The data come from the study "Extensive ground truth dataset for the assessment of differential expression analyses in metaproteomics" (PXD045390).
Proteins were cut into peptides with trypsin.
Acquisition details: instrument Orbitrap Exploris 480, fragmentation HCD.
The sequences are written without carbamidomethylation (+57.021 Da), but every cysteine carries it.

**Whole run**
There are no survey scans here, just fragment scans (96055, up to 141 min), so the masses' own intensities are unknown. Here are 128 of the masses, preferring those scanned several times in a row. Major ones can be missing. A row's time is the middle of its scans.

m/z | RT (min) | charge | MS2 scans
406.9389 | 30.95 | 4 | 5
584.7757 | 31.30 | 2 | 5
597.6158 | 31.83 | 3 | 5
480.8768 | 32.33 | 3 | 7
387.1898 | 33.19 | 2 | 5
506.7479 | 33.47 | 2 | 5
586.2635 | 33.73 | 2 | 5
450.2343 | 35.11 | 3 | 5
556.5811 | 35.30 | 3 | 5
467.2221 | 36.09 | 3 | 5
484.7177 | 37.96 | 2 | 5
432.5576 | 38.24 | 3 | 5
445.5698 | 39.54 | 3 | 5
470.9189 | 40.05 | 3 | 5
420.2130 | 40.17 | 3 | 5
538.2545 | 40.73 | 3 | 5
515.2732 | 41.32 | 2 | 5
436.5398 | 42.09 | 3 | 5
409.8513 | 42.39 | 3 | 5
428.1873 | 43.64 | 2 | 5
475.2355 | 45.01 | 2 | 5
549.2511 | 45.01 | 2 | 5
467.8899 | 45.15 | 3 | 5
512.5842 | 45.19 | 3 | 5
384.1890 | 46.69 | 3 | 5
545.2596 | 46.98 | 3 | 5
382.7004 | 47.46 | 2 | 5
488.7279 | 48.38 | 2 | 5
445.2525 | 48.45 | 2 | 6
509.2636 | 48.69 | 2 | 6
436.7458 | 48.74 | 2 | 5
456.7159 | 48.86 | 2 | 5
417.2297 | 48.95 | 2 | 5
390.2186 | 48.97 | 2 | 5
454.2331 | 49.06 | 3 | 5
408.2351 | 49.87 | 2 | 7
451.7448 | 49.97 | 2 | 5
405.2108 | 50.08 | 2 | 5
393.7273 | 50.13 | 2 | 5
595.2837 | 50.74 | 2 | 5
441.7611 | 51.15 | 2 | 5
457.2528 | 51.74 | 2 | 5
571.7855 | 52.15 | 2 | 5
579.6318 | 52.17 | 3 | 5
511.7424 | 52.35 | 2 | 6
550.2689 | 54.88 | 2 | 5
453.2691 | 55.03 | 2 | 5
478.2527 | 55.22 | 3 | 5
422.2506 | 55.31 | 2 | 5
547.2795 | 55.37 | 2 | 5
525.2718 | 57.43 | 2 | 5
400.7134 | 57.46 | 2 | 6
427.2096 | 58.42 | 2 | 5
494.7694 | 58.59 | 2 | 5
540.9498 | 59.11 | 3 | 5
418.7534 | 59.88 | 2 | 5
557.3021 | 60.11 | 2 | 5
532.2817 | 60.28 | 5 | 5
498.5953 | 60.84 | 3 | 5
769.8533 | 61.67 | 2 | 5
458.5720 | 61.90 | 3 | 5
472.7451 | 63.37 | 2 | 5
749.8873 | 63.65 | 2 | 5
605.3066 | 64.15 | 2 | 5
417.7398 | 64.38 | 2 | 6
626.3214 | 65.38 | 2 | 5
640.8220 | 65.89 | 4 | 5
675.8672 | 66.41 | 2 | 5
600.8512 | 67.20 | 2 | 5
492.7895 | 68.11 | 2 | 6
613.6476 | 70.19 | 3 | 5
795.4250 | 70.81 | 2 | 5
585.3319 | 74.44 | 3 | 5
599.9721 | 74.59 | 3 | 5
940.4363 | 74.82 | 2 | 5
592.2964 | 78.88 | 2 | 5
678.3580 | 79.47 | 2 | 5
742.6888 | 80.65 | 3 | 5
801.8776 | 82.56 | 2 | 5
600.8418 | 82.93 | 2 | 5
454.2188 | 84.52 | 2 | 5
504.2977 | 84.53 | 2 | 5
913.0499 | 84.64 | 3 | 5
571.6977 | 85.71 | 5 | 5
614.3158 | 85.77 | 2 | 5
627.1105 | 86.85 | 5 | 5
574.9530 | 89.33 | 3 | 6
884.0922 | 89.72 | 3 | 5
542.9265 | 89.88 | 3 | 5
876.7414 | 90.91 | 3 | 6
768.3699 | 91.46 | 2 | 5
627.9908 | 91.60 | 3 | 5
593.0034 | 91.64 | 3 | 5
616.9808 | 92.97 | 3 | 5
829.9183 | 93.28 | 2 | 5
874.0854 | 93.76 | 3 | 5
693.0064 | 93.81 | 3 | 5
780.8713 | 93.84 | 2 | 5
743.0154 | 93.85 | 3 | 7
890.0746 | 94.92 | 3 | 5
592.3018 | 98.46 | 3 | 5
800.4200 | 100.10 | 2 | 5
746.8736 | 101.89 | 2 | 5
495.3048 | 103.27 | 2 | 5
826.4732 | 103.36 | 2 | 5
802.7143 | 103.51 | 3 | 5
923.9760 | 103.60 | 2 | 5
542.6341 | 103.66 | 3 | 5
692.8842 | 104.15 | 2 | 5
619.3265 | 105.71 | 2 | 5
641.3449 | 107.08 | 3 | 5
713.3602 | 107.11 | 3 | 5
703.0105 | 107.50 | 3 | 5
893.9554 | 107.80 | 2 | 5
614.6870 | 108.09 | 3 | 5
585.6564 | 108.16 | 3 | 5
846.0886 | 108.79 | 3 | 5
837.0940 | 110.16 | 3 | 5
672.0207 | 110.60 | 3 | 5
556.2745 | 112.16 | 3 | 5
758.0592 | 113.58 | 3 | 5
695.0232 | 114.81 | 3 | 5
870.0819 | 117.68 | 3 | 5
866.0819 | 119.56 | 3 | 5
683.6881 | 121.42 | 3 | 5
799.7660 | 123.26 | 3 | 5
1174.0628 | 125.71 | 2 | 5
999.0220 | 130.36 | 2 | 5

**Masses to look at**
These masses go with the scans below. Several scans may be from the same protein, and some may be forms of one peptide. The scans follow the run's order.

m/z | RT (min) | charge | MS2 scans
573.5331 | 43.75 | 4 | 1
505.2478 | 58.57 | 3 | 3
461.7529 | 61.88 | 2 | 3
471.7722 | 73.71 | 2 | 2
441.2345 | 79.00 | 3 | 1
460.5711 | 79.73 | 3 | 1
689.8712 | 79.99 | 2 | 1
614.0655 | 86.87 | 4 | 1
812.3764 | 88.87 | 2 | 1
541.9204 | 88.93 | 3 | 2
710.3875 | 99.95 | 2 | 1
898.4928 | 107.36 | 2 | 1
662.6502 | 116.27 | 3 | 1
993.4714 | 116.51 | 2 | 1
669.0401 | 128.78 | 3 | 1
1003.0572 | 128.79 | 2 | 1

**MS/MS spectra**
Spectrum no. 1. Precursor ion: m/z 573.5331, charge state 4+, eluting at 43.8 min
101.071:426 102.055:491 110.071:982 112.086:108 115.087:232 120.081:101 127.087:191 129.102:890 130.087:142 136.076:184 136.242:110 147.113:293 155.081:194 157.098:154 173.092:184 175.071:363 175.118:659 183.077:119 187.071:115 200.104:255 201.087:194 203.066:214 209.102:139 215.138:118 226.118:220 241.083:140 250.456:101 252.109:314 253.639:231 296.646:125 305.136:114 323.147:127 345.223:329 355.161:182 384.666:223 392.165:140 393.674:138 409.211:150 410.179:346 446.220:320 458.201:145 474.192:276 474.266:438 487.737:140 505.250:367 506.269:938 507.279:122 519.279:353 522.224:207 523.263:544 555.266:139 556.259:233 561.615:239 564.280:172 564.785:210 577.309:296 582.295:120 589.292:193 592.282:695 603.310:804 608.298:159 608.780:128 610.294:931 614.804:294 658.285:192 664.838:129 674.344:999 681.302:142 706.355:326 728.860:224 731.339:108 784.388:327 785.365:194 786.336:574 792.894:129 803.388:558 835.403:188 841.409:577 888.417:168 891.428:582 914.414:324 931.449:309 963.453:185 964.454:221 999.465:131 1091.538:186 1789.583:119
Interpretation: HNASLSPQEVHKQEEAPYAR
Certainty: 0.99
From: Patatin family protein (RL2533, Q1MGA2, Rhizobium johnstonii)
Ions assigned:
101.071 imm(Q)
102.055 imm(E)
110.071 imm(H)
112.086 imm(R-NH3)
136.076 imm(Y)
175.118 y1
252.109 b2
253.639 y4++
296.646 b6-H2O++
305.136 b3-H2O
323.147 b3
355.161 int PQE
392.165 b4-H2O
409.211 y3
410.179 b4
505.250 b5-H2O
506.269 y4
523.263 b5
577.309 y5
582.295 a6
592.282 b6-H2O
610.294 b6
614.804 y10++
664.838 b12++
706.355 y6
728.860 b13++
784.388 b14-H2O++
792.894 y13++
835.403 b8
841.409 y14++
963.453 y8
964.454 b9
1091.538 y9
Probably co-isolated: DSDRPSQQEAEEAVR [z=3] - b2 203.066, y3 345.223, b4 474.192, y4 474.266, y5 603.310, y6 674.344, b7 786.336, y7 803.388, y8 931.449

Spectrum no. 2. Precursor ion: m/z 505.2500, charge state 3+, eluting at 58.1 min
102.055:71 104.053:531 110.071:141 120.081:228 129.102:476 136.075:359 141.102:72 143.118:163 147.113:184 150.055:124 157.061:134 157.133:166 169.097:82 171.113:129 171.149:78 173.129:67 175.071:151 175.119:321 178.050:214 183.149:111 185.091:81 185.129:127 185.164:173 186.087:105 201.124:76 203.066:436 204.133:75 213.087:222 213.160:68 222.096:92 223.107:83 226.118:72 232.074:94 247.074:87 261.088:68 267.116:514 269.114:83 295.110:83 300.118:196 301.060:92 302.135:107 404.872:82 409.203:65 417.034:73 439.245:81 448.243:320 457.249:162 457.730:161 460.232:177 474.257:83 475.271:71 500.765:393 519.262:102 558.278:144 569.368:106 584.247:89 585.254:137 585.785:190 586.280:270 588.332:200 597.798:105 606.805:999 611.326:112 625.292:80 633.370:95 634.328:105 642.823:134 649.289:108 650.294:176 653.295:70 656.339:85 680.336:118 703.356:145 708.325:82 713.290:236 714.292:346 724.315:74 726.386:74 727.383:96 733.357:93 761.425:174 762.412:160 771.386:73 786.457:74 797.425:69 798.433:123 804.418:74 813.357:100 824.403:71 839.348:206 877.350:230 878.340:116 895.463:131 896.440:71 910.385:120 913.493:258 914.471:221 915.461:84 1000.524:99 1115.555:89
Interpretation: SDVPDSPIDKGPMR
Certainty: 0.99
From: DNA-binding transcriptional regulator NtrC (glnG, Q1MH18, Rhizobium johnstonii)
Ions assigned:
104.053 imm(M)
175.071 a2
175.119 y1
203.066 b2
300.118 int PDS
302.135 b3
404.872 y11+++
448.243 y8-H2O++
457.249 y8++
460.232 y4
500.765 y9++
558.278 y10++
588.332 y5
597.798 y11-H2O++
606.805 y11++
656.339 y12++
703.356 y6
798.433 y7-H2O
913.493 y8
1000.524 y9
1115.555 y10

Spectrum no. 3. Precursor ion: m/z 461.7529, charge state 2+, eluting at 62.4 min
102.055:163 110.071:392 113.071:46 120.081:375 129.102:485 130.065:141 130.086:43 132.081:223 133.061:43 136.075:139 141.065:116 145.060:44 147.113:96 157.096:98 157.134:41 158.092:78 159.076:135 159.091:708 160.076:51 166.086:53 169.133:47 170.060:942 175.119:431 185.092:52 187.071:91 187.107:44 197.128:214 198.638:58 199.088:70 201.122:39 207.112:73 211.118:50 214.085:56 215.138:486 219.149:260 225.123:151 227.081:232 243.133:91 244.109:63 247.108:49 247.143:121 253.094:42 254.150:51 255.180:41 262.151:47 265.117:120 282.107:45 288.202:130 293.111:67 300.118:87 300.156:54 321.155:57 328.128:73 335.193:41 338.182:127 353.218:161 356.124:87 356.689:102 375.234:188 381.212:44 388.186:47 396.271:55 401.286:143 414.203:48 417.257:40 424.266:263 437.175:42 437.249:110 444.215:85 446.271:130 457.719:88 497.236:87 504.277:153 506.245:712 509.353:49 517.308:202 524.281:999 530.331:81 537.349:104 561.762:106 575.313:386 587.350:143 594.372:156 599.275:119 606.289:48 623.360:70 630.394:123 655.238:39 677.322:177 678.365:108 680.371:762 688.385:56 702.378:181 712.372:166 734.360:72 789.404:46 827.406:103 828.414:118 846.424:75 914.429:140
Interpretation: ELGVSVYR
Certainty: 0.90
From: DNA-binding transcriptional regulator NtrC (glnG, Q1MH18, Rhizobium johnstonii)
Ions assigned:
102.055 a1
136.075 imm(Y)
158.092 y1-NH3
175.119 y1
215.138 a2
225.123 b2-H2O
243.133 b2
300.156 b3
321.155 y2-NH3
338.182 y2
381.212 b4-H2O
437.249 y3
524.281 y4
680.371 y6

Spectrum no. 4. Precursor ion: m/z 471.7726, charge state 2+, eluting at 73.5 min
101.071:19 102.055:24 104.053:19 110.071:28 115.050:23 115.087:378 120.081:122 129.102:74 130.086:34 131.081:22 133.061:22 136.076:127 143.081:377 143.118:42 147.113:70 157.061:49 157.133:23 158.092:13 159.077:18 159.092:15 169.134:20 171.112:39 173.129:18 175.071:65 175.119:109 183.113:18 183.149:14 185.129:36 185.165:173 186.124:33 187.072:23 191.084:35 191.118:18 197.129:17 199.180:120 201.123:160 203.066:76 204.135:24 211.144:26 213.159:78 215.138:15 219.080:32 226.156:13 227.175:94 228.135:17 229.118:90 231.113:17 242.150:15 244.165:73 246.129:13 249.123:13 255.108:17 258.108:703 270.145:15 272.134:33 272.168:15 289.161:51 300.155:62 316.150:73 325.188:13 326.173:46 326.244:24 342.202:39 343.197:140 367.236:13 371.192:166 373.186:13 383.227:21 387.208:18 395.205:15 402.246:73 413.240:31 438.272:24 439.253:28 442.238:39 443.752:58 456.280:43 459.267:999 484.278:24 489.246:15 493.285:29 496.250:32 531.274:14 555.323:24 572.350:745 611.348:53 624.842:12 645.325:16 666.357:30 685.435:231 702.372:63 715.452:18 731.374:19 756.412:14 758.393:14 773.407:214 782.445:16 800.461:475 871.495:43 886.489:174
Interpretation: AADLLGLNR
Certainty: 0.99
From: DNA-binding transcriptional regulator NtrC (glnG, Q1MH18, Rhizobium johnstonii)
Ions assigned:
115.087 a2
143.081 b2
143.118 int LG-CO
158.092 y1-NH3
159.077 int AD-CO
171.112 int LG
175.119 y1
187.072 int AD
199.180 int LL-CO
201.123 int DL-CO
227.175 int LL
228.135 int LN
229.118 int DL
258.108 b3
272.134 y2-NH3
289.161 y2
300.155 int ADL
342.202 int DLL
343.197 a4
371.192 b4
402.246 y3
413.240 int ADLL
442.238 y4-NH3
456.280 a5
459.267 y4
484.278 b5
555.323 y5-NH3
572.350 y5
685.435 y6
782.445 y7-H2O
800.461 y7
871.495 y8

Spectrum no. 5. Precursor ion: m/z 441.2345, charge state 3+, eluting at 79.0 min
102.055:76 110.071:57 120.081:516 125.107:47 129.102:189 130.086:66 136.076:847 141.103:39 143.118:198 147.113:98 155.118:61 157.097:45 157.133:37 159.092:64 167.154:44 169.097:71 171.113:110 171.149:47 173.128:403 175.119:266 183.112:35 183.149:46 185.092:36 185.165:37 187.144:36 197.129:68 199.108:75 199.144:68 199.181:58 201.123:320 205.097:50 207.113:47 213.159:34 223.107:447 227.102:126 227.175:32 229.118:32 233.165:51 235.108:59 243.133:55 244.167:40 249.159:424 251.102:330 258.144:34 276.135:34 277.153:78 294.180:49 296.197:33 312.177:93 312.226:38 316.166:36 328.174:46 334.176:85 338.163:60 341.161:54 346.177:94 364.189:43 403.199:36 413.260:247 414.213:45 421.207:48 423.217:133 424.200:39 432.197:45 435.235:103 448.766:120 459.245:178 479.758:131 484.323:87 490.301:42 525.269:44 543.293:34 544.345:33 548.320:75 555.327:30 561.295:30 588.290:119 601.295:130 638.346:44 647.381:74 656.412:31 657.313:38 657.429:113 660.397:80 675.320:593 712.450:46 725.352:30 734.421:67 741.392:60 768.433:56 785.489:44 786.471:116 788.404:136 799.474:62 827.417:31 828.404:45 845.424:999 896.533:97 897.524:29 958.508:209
Interpretation: LSYIGLSEFHR
Certainty: 0.99
From: Patatin family protein (RL2533, Q1MGA2, Rhizobium johnstonii)
Ions assigned:
102.055 imm(E)
110.071 imm(H)
120.081 imm(F)
136.076 imm(Y)
143.118 int IG-CO
171.113 int IG
173.128 a2
175.119 y1
183.112 b2-H2O
201.123 b2
223.107 int SY-CO
249.159 int YI-CO
251.102 int SY
258.144 int GLS
277.153 int YI
312.177 y2
334.176 int YIG
338.163 y5++
346.177 b3-H2O
364.189 b3
414.213 y7-H2O++
421.207 int SYIG
423.217 y7++
435.235 precursor-H2O+++
459.245 y3
479.758 y8++
561.295 y9++
588.290 y4
647.381 b6
657.313 y5-H2O
675.320 y5
788.404 y6
827.417 y7-H2O
828.404 y7-NH3
845.424 y7
958.508 y8

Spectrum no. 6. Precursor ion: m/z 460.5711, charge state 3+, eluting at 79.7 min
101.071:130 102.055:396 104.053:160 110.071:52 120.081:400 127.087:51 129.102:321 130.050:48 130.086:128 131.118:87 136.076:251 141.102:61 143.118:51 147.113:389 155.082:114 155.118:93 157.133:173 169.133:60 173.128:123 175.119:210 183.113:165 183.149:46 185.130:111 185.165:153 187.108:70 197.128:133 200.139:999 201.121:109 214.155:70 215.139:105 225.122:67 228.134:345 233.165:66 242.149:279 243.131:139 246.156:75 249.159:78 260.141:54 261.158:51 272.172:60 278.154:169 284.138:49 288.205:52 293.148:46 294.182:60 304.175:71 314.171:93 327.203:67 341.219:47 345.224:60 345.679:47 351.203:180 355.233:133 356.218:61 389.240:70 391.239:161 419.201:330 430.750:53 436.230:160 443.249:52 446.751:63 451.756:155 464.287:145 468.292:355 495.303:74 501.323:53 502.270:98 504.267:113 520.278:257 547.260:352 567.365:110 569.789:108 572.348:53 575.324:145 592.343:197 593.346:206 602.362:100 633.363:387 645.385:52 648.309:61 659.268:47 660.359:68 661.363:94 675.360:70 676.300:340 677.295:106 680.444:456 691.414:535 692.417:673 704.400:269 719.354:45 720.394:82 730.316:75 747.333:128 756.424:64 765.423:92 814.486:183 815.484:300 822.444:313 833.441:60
Interpretation: RFDQEALELMK
Certainty: 0.99
From: DNA-binding transcriptional regulator NtrC (glnG, Q1MH18, Rhizobium johnstonii)
Ions assigned:
101.071 imm(Q)
102.055 imm(E)
104.053 imm(M)
120.081 imm(F)
129.102 y1-H2O
130.086 y1-NH3
147.113 y1
260.141 y2-H2O
278.154 y2
304.175 b2
314.171 int EAL
356.218 int LEL
391.239 y3
419.201 b3
502.270 y4-H2O
520.278 y4
547.260 b4
633.363 y5
648.309 a5
659.268 b5-NH3
676.300 b5
704.400 y6
730.316 b6-NH3
747.333 b6
833.441 y7
Probably co-isolated: NLVQLGFK [z=2] - b2 228.134, y2 294.182, b3 327.203, y3 351.203, y4 464.287, y5 592.343, y6 691.414

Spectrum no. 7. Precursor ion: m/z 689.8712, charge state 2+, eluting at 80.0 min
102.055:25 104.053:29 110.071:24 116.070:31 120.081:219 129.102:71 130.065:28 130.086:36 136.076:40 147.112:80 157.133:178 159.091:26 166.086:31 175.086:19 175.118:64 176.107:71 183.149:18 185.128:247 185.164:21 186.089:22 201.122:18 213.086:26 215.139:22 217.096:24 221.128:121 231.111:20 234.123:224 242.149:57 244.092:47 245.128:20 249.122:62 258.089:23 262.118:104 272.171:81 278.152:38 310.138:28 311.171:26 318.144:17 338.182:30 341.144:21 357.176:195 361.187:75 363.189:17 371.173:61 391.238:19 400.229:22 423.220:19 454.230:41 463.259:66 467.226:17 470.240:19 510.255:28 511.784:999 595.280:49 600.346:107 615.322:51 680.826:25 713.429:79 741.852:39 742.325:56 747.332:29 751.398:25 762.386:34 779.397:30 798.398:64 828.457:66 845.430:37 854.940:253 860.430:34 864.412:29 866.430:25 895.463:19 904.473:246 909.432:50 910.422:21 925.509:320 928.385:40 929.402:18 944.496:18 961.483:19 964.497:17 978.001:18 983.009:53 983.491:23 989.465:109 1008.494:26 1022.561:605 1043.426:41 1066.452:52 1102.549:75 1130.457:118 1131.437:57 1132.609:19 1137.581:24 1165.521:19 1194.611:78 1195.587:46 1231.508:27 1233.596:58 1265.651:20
Interpretation: LAGDPPDISLQPR
Certainty: 0.99
From: Patatin family protein (RL2533, Q1MGA2, Rhizobium johnstonii)
Ions assigned:
157.133 a2
175.118 y1
185.128 b2
201.122 int IS
213.086 int DP
242.149 b3
244.092 int AGD
272.171 y2
310.138 int DPP
341.144 int AGDP
357.176 b4
400.229 y3
423.220 int PPDI
454.230 b5
463.259 y8++
510.255 int PPDIS
511.784 y9++
600.346 y5
713.429 y6
751.398 a8
779.397 b8
828.457 y7
866.430 b9
925.509 y8
1022.561 y9
1137.581 y10
1194.611 y11
1265.651 y12
Probably co-isolated: FTSDWM[+15.9949]QEYR [z=2] - b2 249.122, y2 338.182, y3 467.226, y4 595.280, y7 1043.426, y8 1130.457, y9 1231.508

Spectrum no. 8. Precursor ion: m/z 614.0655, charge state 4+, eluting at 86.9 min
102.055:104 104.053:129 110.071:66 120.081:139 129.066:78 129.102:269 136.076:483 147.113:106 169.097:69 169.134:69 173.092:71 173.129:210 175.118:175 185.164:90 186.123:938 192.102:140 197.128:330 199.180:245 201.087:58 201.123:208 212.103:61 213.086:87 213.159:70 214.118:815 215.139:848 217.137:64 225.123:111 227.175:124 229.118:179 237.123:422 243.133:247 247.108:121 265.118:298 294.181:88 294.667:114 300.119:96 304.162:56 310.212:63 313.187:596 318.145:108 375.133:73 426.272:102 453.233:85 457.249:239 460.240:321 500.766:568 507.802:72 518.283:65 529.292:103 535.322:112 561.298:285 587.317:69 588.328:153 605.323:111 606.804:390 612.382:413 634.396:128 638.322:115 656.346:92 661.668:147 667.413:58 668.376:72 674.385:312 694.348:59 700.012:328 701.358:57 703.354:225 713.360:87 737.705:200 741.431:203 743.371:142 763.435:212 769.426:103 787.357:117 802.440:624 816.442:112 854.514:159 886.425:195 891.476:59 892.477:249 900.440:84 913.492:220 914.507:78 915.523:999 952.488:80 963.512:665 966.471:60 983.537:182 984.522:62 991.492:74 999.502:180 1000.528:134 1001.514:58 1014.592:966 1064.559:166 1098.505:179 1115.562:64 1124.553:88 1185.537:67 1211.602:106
Compared with scan 2, this peptide measures about 939.50 Da heavier. The peaks in common include scan 2's y6, y8, y8++, y9, y9++, y10, y11++ and y12++.
Interpretation: EIIDAELRSDVPDSPIDKGPMR
Certainty: 0.99
From: DNA-binding transcriptional regulator NtrC (glnG, Q1MH18, Rhizobium johnstonii)
Ions assigned:
102.055 a1
104.053 imm(M)
175.118 y1
215.139 a2
225.123 b2-H2O
243.133 b2
294.667 y5++
300.119 int PDS
453.233 b4-H2O
457.249 y8++
460.240 y4
500.766 y9++
588.328 y5
606.804 y11++
656.346 y12++
661.668 y18+++
700.012 y19+++
703.354 y6
737.705 y20+++
816.442 y7
913.492 y8
1000.528 y9
1115.562 y10
1124.553 b10-H2O
Probably co-isolated: NVVLQLTGVER [z=2] - b2 214.118, y2 304.162, b3 313.187, b4 426.272, y5 561.298, b6 667.413, y6 674.385, y7 802.440, y8 915.523, y9 1014.592

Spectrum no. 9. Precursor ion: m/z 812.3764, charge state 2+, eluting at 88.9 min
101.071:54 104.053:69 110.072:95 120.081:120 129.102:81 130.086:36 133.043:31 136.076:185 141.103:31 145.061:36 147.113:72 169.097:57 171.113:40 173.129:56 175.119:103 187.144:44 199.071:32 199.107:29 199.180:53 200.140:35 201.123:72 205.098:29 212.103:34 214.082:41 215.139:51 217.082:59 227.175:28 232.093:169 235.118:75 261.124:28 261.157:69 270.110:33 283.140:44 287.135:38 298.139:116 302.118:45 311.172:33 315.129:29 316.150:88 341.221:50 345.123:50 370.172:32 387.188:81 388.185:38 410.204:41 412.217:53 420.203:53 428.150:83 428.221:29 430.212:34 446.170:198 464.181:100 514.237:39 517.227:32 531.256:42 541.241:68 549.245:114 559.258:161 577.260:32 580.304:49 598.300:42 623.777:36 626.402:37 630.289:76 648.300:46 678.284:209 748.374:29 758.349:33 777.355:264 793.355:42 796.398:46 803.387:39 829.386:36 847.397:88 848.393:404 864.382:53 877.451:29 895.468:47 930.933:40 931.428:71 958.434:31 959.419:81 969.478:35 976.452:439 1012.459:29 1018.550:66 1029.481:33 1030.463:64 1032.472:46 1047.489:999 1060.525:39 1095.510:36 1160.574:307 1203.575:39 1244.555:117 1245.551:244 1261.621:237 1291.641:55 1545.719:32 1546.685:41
Interpretation: SGSMTIAQAVEENMR
Certainty: 0.99
From: DNA-binding transcriptional regulator NtrC (glnG, Q1MH18, Rhizobium johnstonii)
Ions assigned:
101.071 imm(Q)
104.053 imm(M)
145.061 b2
171.113 int AV
175.119 y1
187.144 int TI-CO
214.082 b3-H2O
215.139 int TI
232.093 b3
345.123 b4-H2O
420.203 y3
446.170 b5-H2O
464.181 b5
549.245 y4
559.258 b6-H2O
577.260 b6
630.289 b7-H2O
648.300 b7
678.284 y5
758.349 b8-H2O
777.355 y6
829.386 b9-H2O
847.397 b9
848.393 y7
958.434 y8-H2O
959.419 y8-NH3
976.452 y8
1029.481 y9-H2O
1030.463 y9-NH3
1047.489 y9
1160.574 y10
1261.621 y11

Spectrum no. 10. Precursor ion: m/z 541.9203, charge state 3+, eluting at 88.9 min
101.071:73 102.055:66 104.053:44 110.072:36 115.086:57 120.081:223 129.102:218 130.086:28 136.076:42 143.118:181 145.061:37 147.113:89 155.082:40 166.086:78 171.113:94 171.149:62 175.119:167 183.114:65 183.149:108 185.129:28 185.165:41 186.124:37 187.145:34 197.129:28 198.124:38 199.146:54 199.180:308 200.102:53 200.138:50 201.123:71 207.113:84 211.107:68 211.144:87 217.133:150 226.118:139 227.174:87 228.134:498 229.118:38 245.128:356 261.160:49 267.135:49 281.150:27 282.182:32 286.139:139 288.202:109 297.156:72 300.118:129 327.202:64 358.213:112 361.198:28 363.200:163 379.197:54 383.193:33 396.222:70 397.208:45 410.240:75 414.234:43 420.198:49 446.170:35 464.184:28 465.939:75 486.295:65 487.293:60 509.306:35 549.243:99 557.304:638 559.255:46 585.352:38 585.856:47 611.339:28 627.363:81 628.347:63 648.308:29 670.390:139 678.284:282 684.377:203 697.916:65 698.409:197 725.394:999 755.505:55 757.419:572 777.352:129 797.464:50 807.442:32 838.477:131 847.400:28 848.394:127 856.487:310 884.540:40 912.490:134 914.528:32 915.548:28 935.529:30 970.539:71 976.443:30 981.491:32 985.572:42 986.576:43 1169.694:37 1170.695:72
Same neutral mass as scan 9, in a different charge state and at about the same time. Recurring here: that scan's b9, y1, y3, y4, y5, y6, y7 and y8.
Interpretation: SGSMTIAQAVEENMR
Certainty: 0.90
From: DNA-binding transcriptional regulator NtrC (glnG, Q1MH18, Rhizobium johnstonii)
Ions assigned:
101.071 imm(Q)
102.055 imm(E)
104.053 imm(M)
145.061 b2
175.119 y1
420.198 y3
446.170 b5-H2O
464.184 b5
549.243 y4
559.255 b6-H2O
648.308 b7
678.284 y5
777.352 y6
847.400 b9
848.394 y7
976.443 y8
Probably co-isolated: LNVSLPGIDR [z=2] - b2 228.134, b3 327.202, b4 414.234, y5 557.304, y6 670.390, y7 757.419, y8 856.487

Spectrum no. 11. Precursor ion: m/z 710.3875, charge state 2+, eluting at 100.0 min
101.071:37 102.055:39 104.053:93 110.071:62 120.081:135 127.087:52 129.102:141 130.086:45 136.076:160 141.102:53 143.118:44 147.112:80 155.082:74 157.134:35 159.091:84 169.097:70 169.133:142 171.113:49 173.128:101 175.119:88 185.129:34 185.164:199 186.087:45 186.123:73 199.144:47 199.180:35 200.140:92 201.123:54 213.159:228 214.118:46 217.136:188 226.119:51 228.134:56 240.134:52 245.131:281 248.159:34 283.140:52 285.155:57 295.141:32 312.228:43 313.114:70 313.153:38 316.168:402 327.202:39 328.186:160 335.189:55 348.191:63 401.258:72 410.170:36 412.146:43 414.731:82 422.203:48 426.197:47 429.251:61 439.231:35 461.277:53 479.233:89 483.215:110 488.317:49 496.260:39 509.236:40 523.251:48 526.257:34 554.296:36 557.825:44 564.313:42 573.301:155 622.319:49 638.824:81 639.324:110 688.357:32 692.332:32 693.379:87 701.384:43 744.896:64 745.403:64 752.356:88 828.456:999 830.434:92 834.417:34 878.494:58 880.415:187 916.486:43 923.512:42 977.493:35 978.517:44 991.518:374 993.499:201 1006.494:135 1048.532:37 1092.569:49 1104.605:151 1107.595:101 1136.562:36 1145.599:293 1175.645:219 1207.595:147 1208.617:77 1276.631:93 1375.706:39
Interpretation: LMALYPQDVITR
Certainty: 0.99
From: DNA-binding transcriptional regulator NtrC (glnG, Q1MH18, Rhizobium johnstonii)
Ions assigned:
101.071 imm(Q)
104.053 imm(M)
136.076 imm(Y)
175.119 y1
217.136 a2
245.131 b2
316.168 b3
328.186 int DVI
348.191 int ALY
401.258 a4
414.731 y7++
429.251 b4
479.233 int MALY
488.317 y4
496.260 y8++
701.384 precursor-H2O++
828.456 y7
991.518 y8
1104.605 y9
1175.645 y10
Probably co-isolated: LSGPANVLVMPAFHSASISTK [z=3] - y1 147.112, b2 201.123, y2 248.159, y3 335.189, y7 693.379, y8 830.434, y10 1048.532, y11 1145.599, y12 1276.631, y13 1375.706

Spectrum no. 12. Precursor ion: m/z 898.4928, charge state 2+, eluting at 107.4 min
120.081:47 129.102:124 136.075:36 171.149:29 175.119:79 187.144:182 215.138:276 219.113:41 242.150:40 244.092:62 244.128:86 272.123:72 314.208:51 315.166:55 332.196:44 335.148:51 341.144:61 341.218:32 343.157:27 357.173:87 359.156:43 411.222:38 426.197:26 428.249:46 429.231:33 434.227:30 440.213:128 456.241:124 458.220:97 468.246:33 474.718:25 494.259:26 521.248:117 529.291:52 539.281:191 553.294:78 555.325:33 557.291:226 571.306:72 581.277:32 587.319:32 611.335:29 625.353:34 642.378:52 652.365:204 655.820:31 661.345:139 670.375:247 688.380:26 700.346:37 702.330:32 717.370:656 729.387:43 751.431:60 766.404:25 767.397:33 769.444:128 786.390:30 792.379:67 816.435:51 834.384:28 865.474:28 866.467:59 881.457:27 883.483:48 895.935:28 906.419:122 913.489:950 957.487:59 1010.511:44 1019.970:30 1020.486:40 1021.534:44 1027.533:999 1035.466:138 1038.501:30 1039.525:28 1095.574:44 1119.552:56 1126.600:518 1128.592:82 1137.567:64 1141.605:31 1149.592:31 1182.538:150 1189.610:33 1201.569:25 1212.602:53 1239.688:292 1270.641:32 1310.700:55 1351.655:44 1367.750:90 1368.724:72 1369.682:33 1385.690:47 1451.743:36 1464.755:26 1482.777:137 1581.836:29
Interpretation: TLVDGALVNPVPVSVCR
Certainty: 0.99
From: Patatin family protein (RL2533, Q1MGA2, Rhizobium johnstonii)
Ions assigned:
175.119 y1
187.144 a2
215.138 b2
242.150 int GAL
244.092 int DGA
314.208 b3
335.148 y2
341.218 int GALV
357.173 int DGAL
411.222 b4-H2O
429.231 b4
468.246 b5-H2O
521.248 y4
539.281 b6-H2O
557.291 b6
611.335 y11-H2O++
642.378 a7
652.365 b7-H2O
670.375 b7
700.346 y6-NH3
717.370 y6
751.431 b8-H2O
769.444 b8
816.435 y7
865.474 b9-H2O
866.467 b9-NH3
883.483 b9
913.489 y8
1010.511 y9-NH3
1027.533 y9
1126.600 y10
1239.688 y11
1367.750 y13
1464.755 y14-H2O
1482.777 y14
1581.836 y15
Probably co-isolated: DGVSVAKEIELEDKFENMGAQMVR [z=3] - b3 272.123, b4 359.156, b5 458.220, y6 661.345, y7 792.379, y8 906.419, y9 1035.466, b11 1141.605, y10 1182.538, b12 1270.641

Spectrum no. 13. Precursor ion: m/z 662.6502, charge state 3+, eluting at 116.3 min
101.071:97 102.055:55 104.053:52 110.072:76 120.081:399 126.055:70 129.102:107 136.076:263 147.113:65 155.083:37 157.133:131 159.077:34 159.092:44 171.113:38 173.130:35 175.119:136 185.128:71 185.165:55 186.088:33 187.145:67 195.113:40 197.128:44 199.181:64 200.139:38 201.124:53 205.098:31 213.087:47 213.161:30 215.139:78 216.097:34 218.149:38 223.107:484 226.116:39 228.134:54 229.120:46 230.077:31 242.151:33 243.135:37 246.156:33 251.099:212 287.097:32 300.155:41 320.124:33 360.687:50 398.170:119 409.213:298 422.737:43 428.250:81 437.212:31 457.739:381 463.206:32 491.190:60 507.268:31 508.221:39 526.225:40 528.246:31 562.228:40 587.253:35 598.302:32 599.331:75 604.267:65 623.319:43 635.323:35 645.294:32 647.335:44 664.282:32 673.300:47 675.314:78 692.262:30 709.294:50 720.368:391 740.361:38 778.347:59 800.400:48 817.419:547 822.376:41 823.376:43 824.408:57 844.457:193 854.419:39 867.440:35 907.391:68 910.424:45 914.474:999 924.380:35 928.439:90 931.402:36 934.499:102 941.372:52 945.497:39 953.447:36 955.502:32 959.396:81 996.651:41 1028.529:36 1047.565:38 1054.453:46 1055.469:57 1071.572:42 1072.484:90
Interpretation: SYFAGFGDNLPPPGLYDR
Certainty: 0.99
From: DNA-binding transcriptional regulator NtrC (glnG, Q1MH18, Rhizobium johnstonii)
Ions assigned:
120.081 imm(F)
136.076 imm(Y)
155.083 int PG
171.113 int GL
175.119 y1
195.113 int PP
200.139 int NL-CO
205.098 int GF
223.107 a2
228.134 int NL
230.077 int DN
251.099 b2
287.097 int GDN
320.124 int FGD
360.687 y6++
398.170 b3
409.213 y7++
457.739 y8++
508.221 b5-H2O
526.225 b5
623.319 y5
673.300 b6
720.368 y6
800.400 y7-NH3
817.419 y7
914.474 y8
941.372 b9-H2O
959.396 b9
1054.453 b10-H2O
1072.484 b10

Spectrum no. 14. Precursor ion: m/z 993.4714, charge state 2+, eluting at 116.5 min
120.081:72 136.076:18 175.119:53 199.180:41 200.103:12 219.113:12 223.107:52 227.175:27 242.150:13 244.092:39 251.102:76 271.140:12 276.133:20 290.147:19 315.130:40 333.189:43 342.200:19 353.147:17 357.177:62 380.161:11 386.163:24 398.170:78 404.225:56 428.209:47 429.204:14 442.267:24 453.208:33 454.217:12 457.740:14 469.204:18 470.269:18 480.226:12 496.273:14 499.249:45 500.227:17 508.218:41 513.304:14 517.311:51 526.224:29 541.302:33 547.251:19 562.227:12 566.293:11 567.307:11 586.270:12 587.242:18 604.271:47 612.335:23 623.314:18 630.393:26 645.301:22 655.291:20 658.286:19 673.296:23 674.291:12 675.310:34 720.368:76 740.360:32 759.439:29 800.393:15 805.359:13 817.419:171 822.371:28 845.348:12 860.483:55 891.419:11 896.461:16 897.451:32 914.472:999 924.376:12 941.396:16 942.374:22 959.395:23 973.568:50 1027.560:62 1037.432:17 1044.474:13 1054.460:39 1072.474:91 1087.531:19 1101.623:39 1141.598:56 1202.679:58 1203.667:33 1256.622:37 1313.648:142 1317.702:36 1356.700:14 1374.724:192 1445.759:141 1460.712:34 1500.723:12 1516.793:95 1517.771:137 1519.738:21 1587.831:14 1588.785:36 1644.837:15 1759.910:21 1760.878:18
Same neutral mass as scan 13, at another charge and at about the same time. The peaks in common include that scan's b6, b9, b10, y1, y5, y6, y7 and y8.
Interpretation: SYFAGFGDNLPPPGLYDR
Certainty: 0.99
From: DNA-binding transcriptional regulator NtrC (glnG, Q1MH18, Rhizobium johnstonii)
Ions assigned:
120.081 imm(F)
136.076 imm(Y)
175.119 y1
219.113 int FA
223.107 a2
251.102 b2
276.133 int FAG
290.147 y2
380.161 b3-H2O
398.170 b3
453.208 y3
469.204 b4
508.218 b5-H2O
526.224 b5
566.293 y4
623.314 y5
645.301 a6
655.291 b6-H2O
673.296 b6
720.368 y6
800.393 y7-NH3
817.419 y7
845.348 b8
896.461 y8-H2O
897.451 y8-NH3
914.472 y8
959.395 b9
1027.560 y9
1044.474 a10
1054.460 b10-H2O
1072.474 b10
1141.598 y10
1256.622 y11
1313.648 y12
1460.712 y13
1500.723 y14-NH3
1588.785 y15
Probably co-isolated: ILDGAAAGDTQLTEILAGTR [z=2] - b2 227.175, y3 333.189, b3 342.200, y4 404.225, y5 517.311, b7 612.335, y6 630.393, y7 759.439, y8 860.483, y9 973.568, y10 1101.623, y11 1202.679, y12 1317.702, y13 1374.724, y14 1445.759, y15 1516.793, y16 1587.831

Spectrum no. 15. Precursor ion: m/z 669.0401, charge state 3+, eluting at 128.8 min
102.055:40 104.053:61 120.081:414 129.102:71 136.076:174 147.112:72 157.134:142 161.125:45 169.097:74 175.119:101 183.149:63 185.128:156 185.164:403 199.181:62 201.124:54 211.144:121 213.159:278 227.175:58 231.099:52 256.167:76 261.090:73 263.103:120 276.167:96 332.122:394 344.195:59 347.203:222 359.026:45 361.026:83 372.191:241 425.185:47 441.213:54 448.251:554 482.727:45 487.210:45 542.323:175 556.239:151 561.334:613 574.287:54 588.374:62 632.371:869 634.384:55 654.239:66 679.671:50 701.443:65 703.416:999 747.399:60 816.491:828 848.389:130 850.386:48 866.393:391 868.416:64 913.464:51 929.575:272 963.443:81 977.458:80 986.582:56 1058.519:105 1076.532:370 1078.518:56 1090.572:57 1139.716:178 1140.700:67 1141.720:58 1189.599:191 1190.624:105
Interpretation: VLTEMEYPLILAALTATR
Certainty: 0.99
From: DNA-binding transcriptional regulator NtrC (glnG, Q1MH18, Rhizobium johnstonii)
Ions assigned:
102.055 imm(E)
104.053 imm(M)
136.076 imm(Y)
157.134 int LA-CO
175.119 y1
183.149 int PL-CO
185.128 int LA
185.164 a2
199.181 int LI-CO
211.144 int PL
213.159 b2
227.175 int LI
231.099 int TE
256.167 int LAA
261.090 int EM
276.167 y2
347.203 y3
448.251 y4
561.334 y5
574.287 b5
632.371 y6
703.416 y7
816.491 y8
848.389 b7-H2O
866.393 b7
929.575 y9
963.443 b8
1058.519 b9-H2O
1076.532 b9
1139.716 y11

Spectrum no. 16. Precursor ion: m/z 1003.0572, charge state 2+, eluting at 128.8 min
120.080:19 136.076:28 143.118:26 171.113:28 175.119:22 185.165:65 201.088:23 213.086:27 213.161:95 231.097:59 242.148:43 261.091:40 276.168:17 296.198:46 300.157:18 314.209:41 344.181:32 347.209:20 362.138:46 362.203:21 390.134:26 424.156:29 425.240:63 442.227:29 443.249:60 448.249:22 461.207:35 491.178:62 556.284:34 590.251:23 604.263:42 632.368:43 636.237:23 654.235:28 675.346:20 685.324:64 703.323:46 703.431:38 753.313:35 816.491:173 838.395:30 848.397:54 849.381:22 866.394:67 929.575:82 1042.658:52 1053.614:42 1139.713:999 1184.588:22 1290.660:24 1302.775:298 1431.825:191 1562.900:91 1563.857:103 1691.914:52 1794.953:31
Same neutral mass as scan 15, in a different charge state and at about the same time. Recurring here: that scan's y1, y2, y3, y4, y6, y8, y9 and y11.
Interpretation: VLTEMEYPLILAALTATR
Certainty: 0.99
From: DNA-binding transcriptional regulator NtrC (glnG, Q1MH18, Rhizobium johnstonii)
Ions assigned:
136.076 imm(Y)
175.119 y1
185.165 a2
213.086 int TE-H2O
213.161 b2
231.097 int TE
261.091 int EM
276.168 y2
296.198 b3-H2O
314.209 b3
344.181 int LTE
347.209 y3
362.138 int TEM
390.134 int EME
424.156 int MEY
425.240 b4-H2O
443.249 b4
448.249 y4
491.178 int TEME
556.284 b5-H2O
632.368 y6
685.324 b6-H2O
703.323 b6
816.491 y8
838.395 a7
848.397 b7-H2O
866.394 b7
929.575 y9
1042.658 y10
1139.713 y11
1302.775 y12
1431.825 y13
1691.914 y15

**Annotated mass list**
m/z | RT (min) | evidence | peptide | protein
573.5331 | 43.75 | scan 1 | HNASLSPQEVHKQEEAPYAR | Patatin family protein (Q1MGA2)
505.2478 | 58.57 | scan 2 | SDVPDSPIDKGPMR | glnG
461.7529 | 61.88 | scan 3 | ELGVSVYR | glnG
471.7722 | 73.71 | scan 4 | AADLLGLNR | glnG
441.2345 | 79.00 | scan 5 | LSYIGLSEFHR | Patatin family protein (Q1MGA2)
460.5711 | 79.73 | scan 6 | RFDQEALELMK | glnG
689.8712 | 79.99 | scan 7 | LAGDPPDISLQPR | Patatin family protein (Q1MGA2)
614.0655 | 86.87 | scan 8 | EIIDAELRSDVPDSPIDKGPMR | glnG
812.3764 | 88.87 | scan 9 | SGSMTIAQAVEENMR | glnG
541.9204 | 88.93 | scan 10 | SGSMTIAQAVEENMR | glnG
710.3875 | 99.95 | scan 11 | LMALYPQDVITR | glnG
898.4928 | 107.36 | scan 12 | TLVDGALVNPVPVSVCR | Patatin family protein (Q1MGA2)
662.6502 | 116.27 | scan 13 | SYFAGFGDNLPPPGLYDR | glnG
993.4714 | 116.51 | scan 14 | SYFAGFGDNLPPPGLYDR | glnG
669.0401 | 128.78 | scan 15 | VLTEMEYPLILAALTATR | glnG
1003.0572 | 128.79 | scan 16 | VLTEMEYPLILAALTATR | glnG

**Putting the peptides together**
- Scans 1, 5, 7 and 12: 4 peptides of Patatin family protein (RL2533, Q1MGA2, Rhizobium johnstonii). These scans cover residues 184-200, 225-244 and 267-290 of its 320 residues.
- Scans 2, 3, 4, 6, 8, 9, 10, 11, 13, 14, 15 and 16: 9 peptides of DNA-binding transcriptional regulator NtrC (glnG, Q1MH18, Rhizobium johnstonii). These scans cover residues 336-346, 364-448, 454-462 and 471-478 of its 483 residues.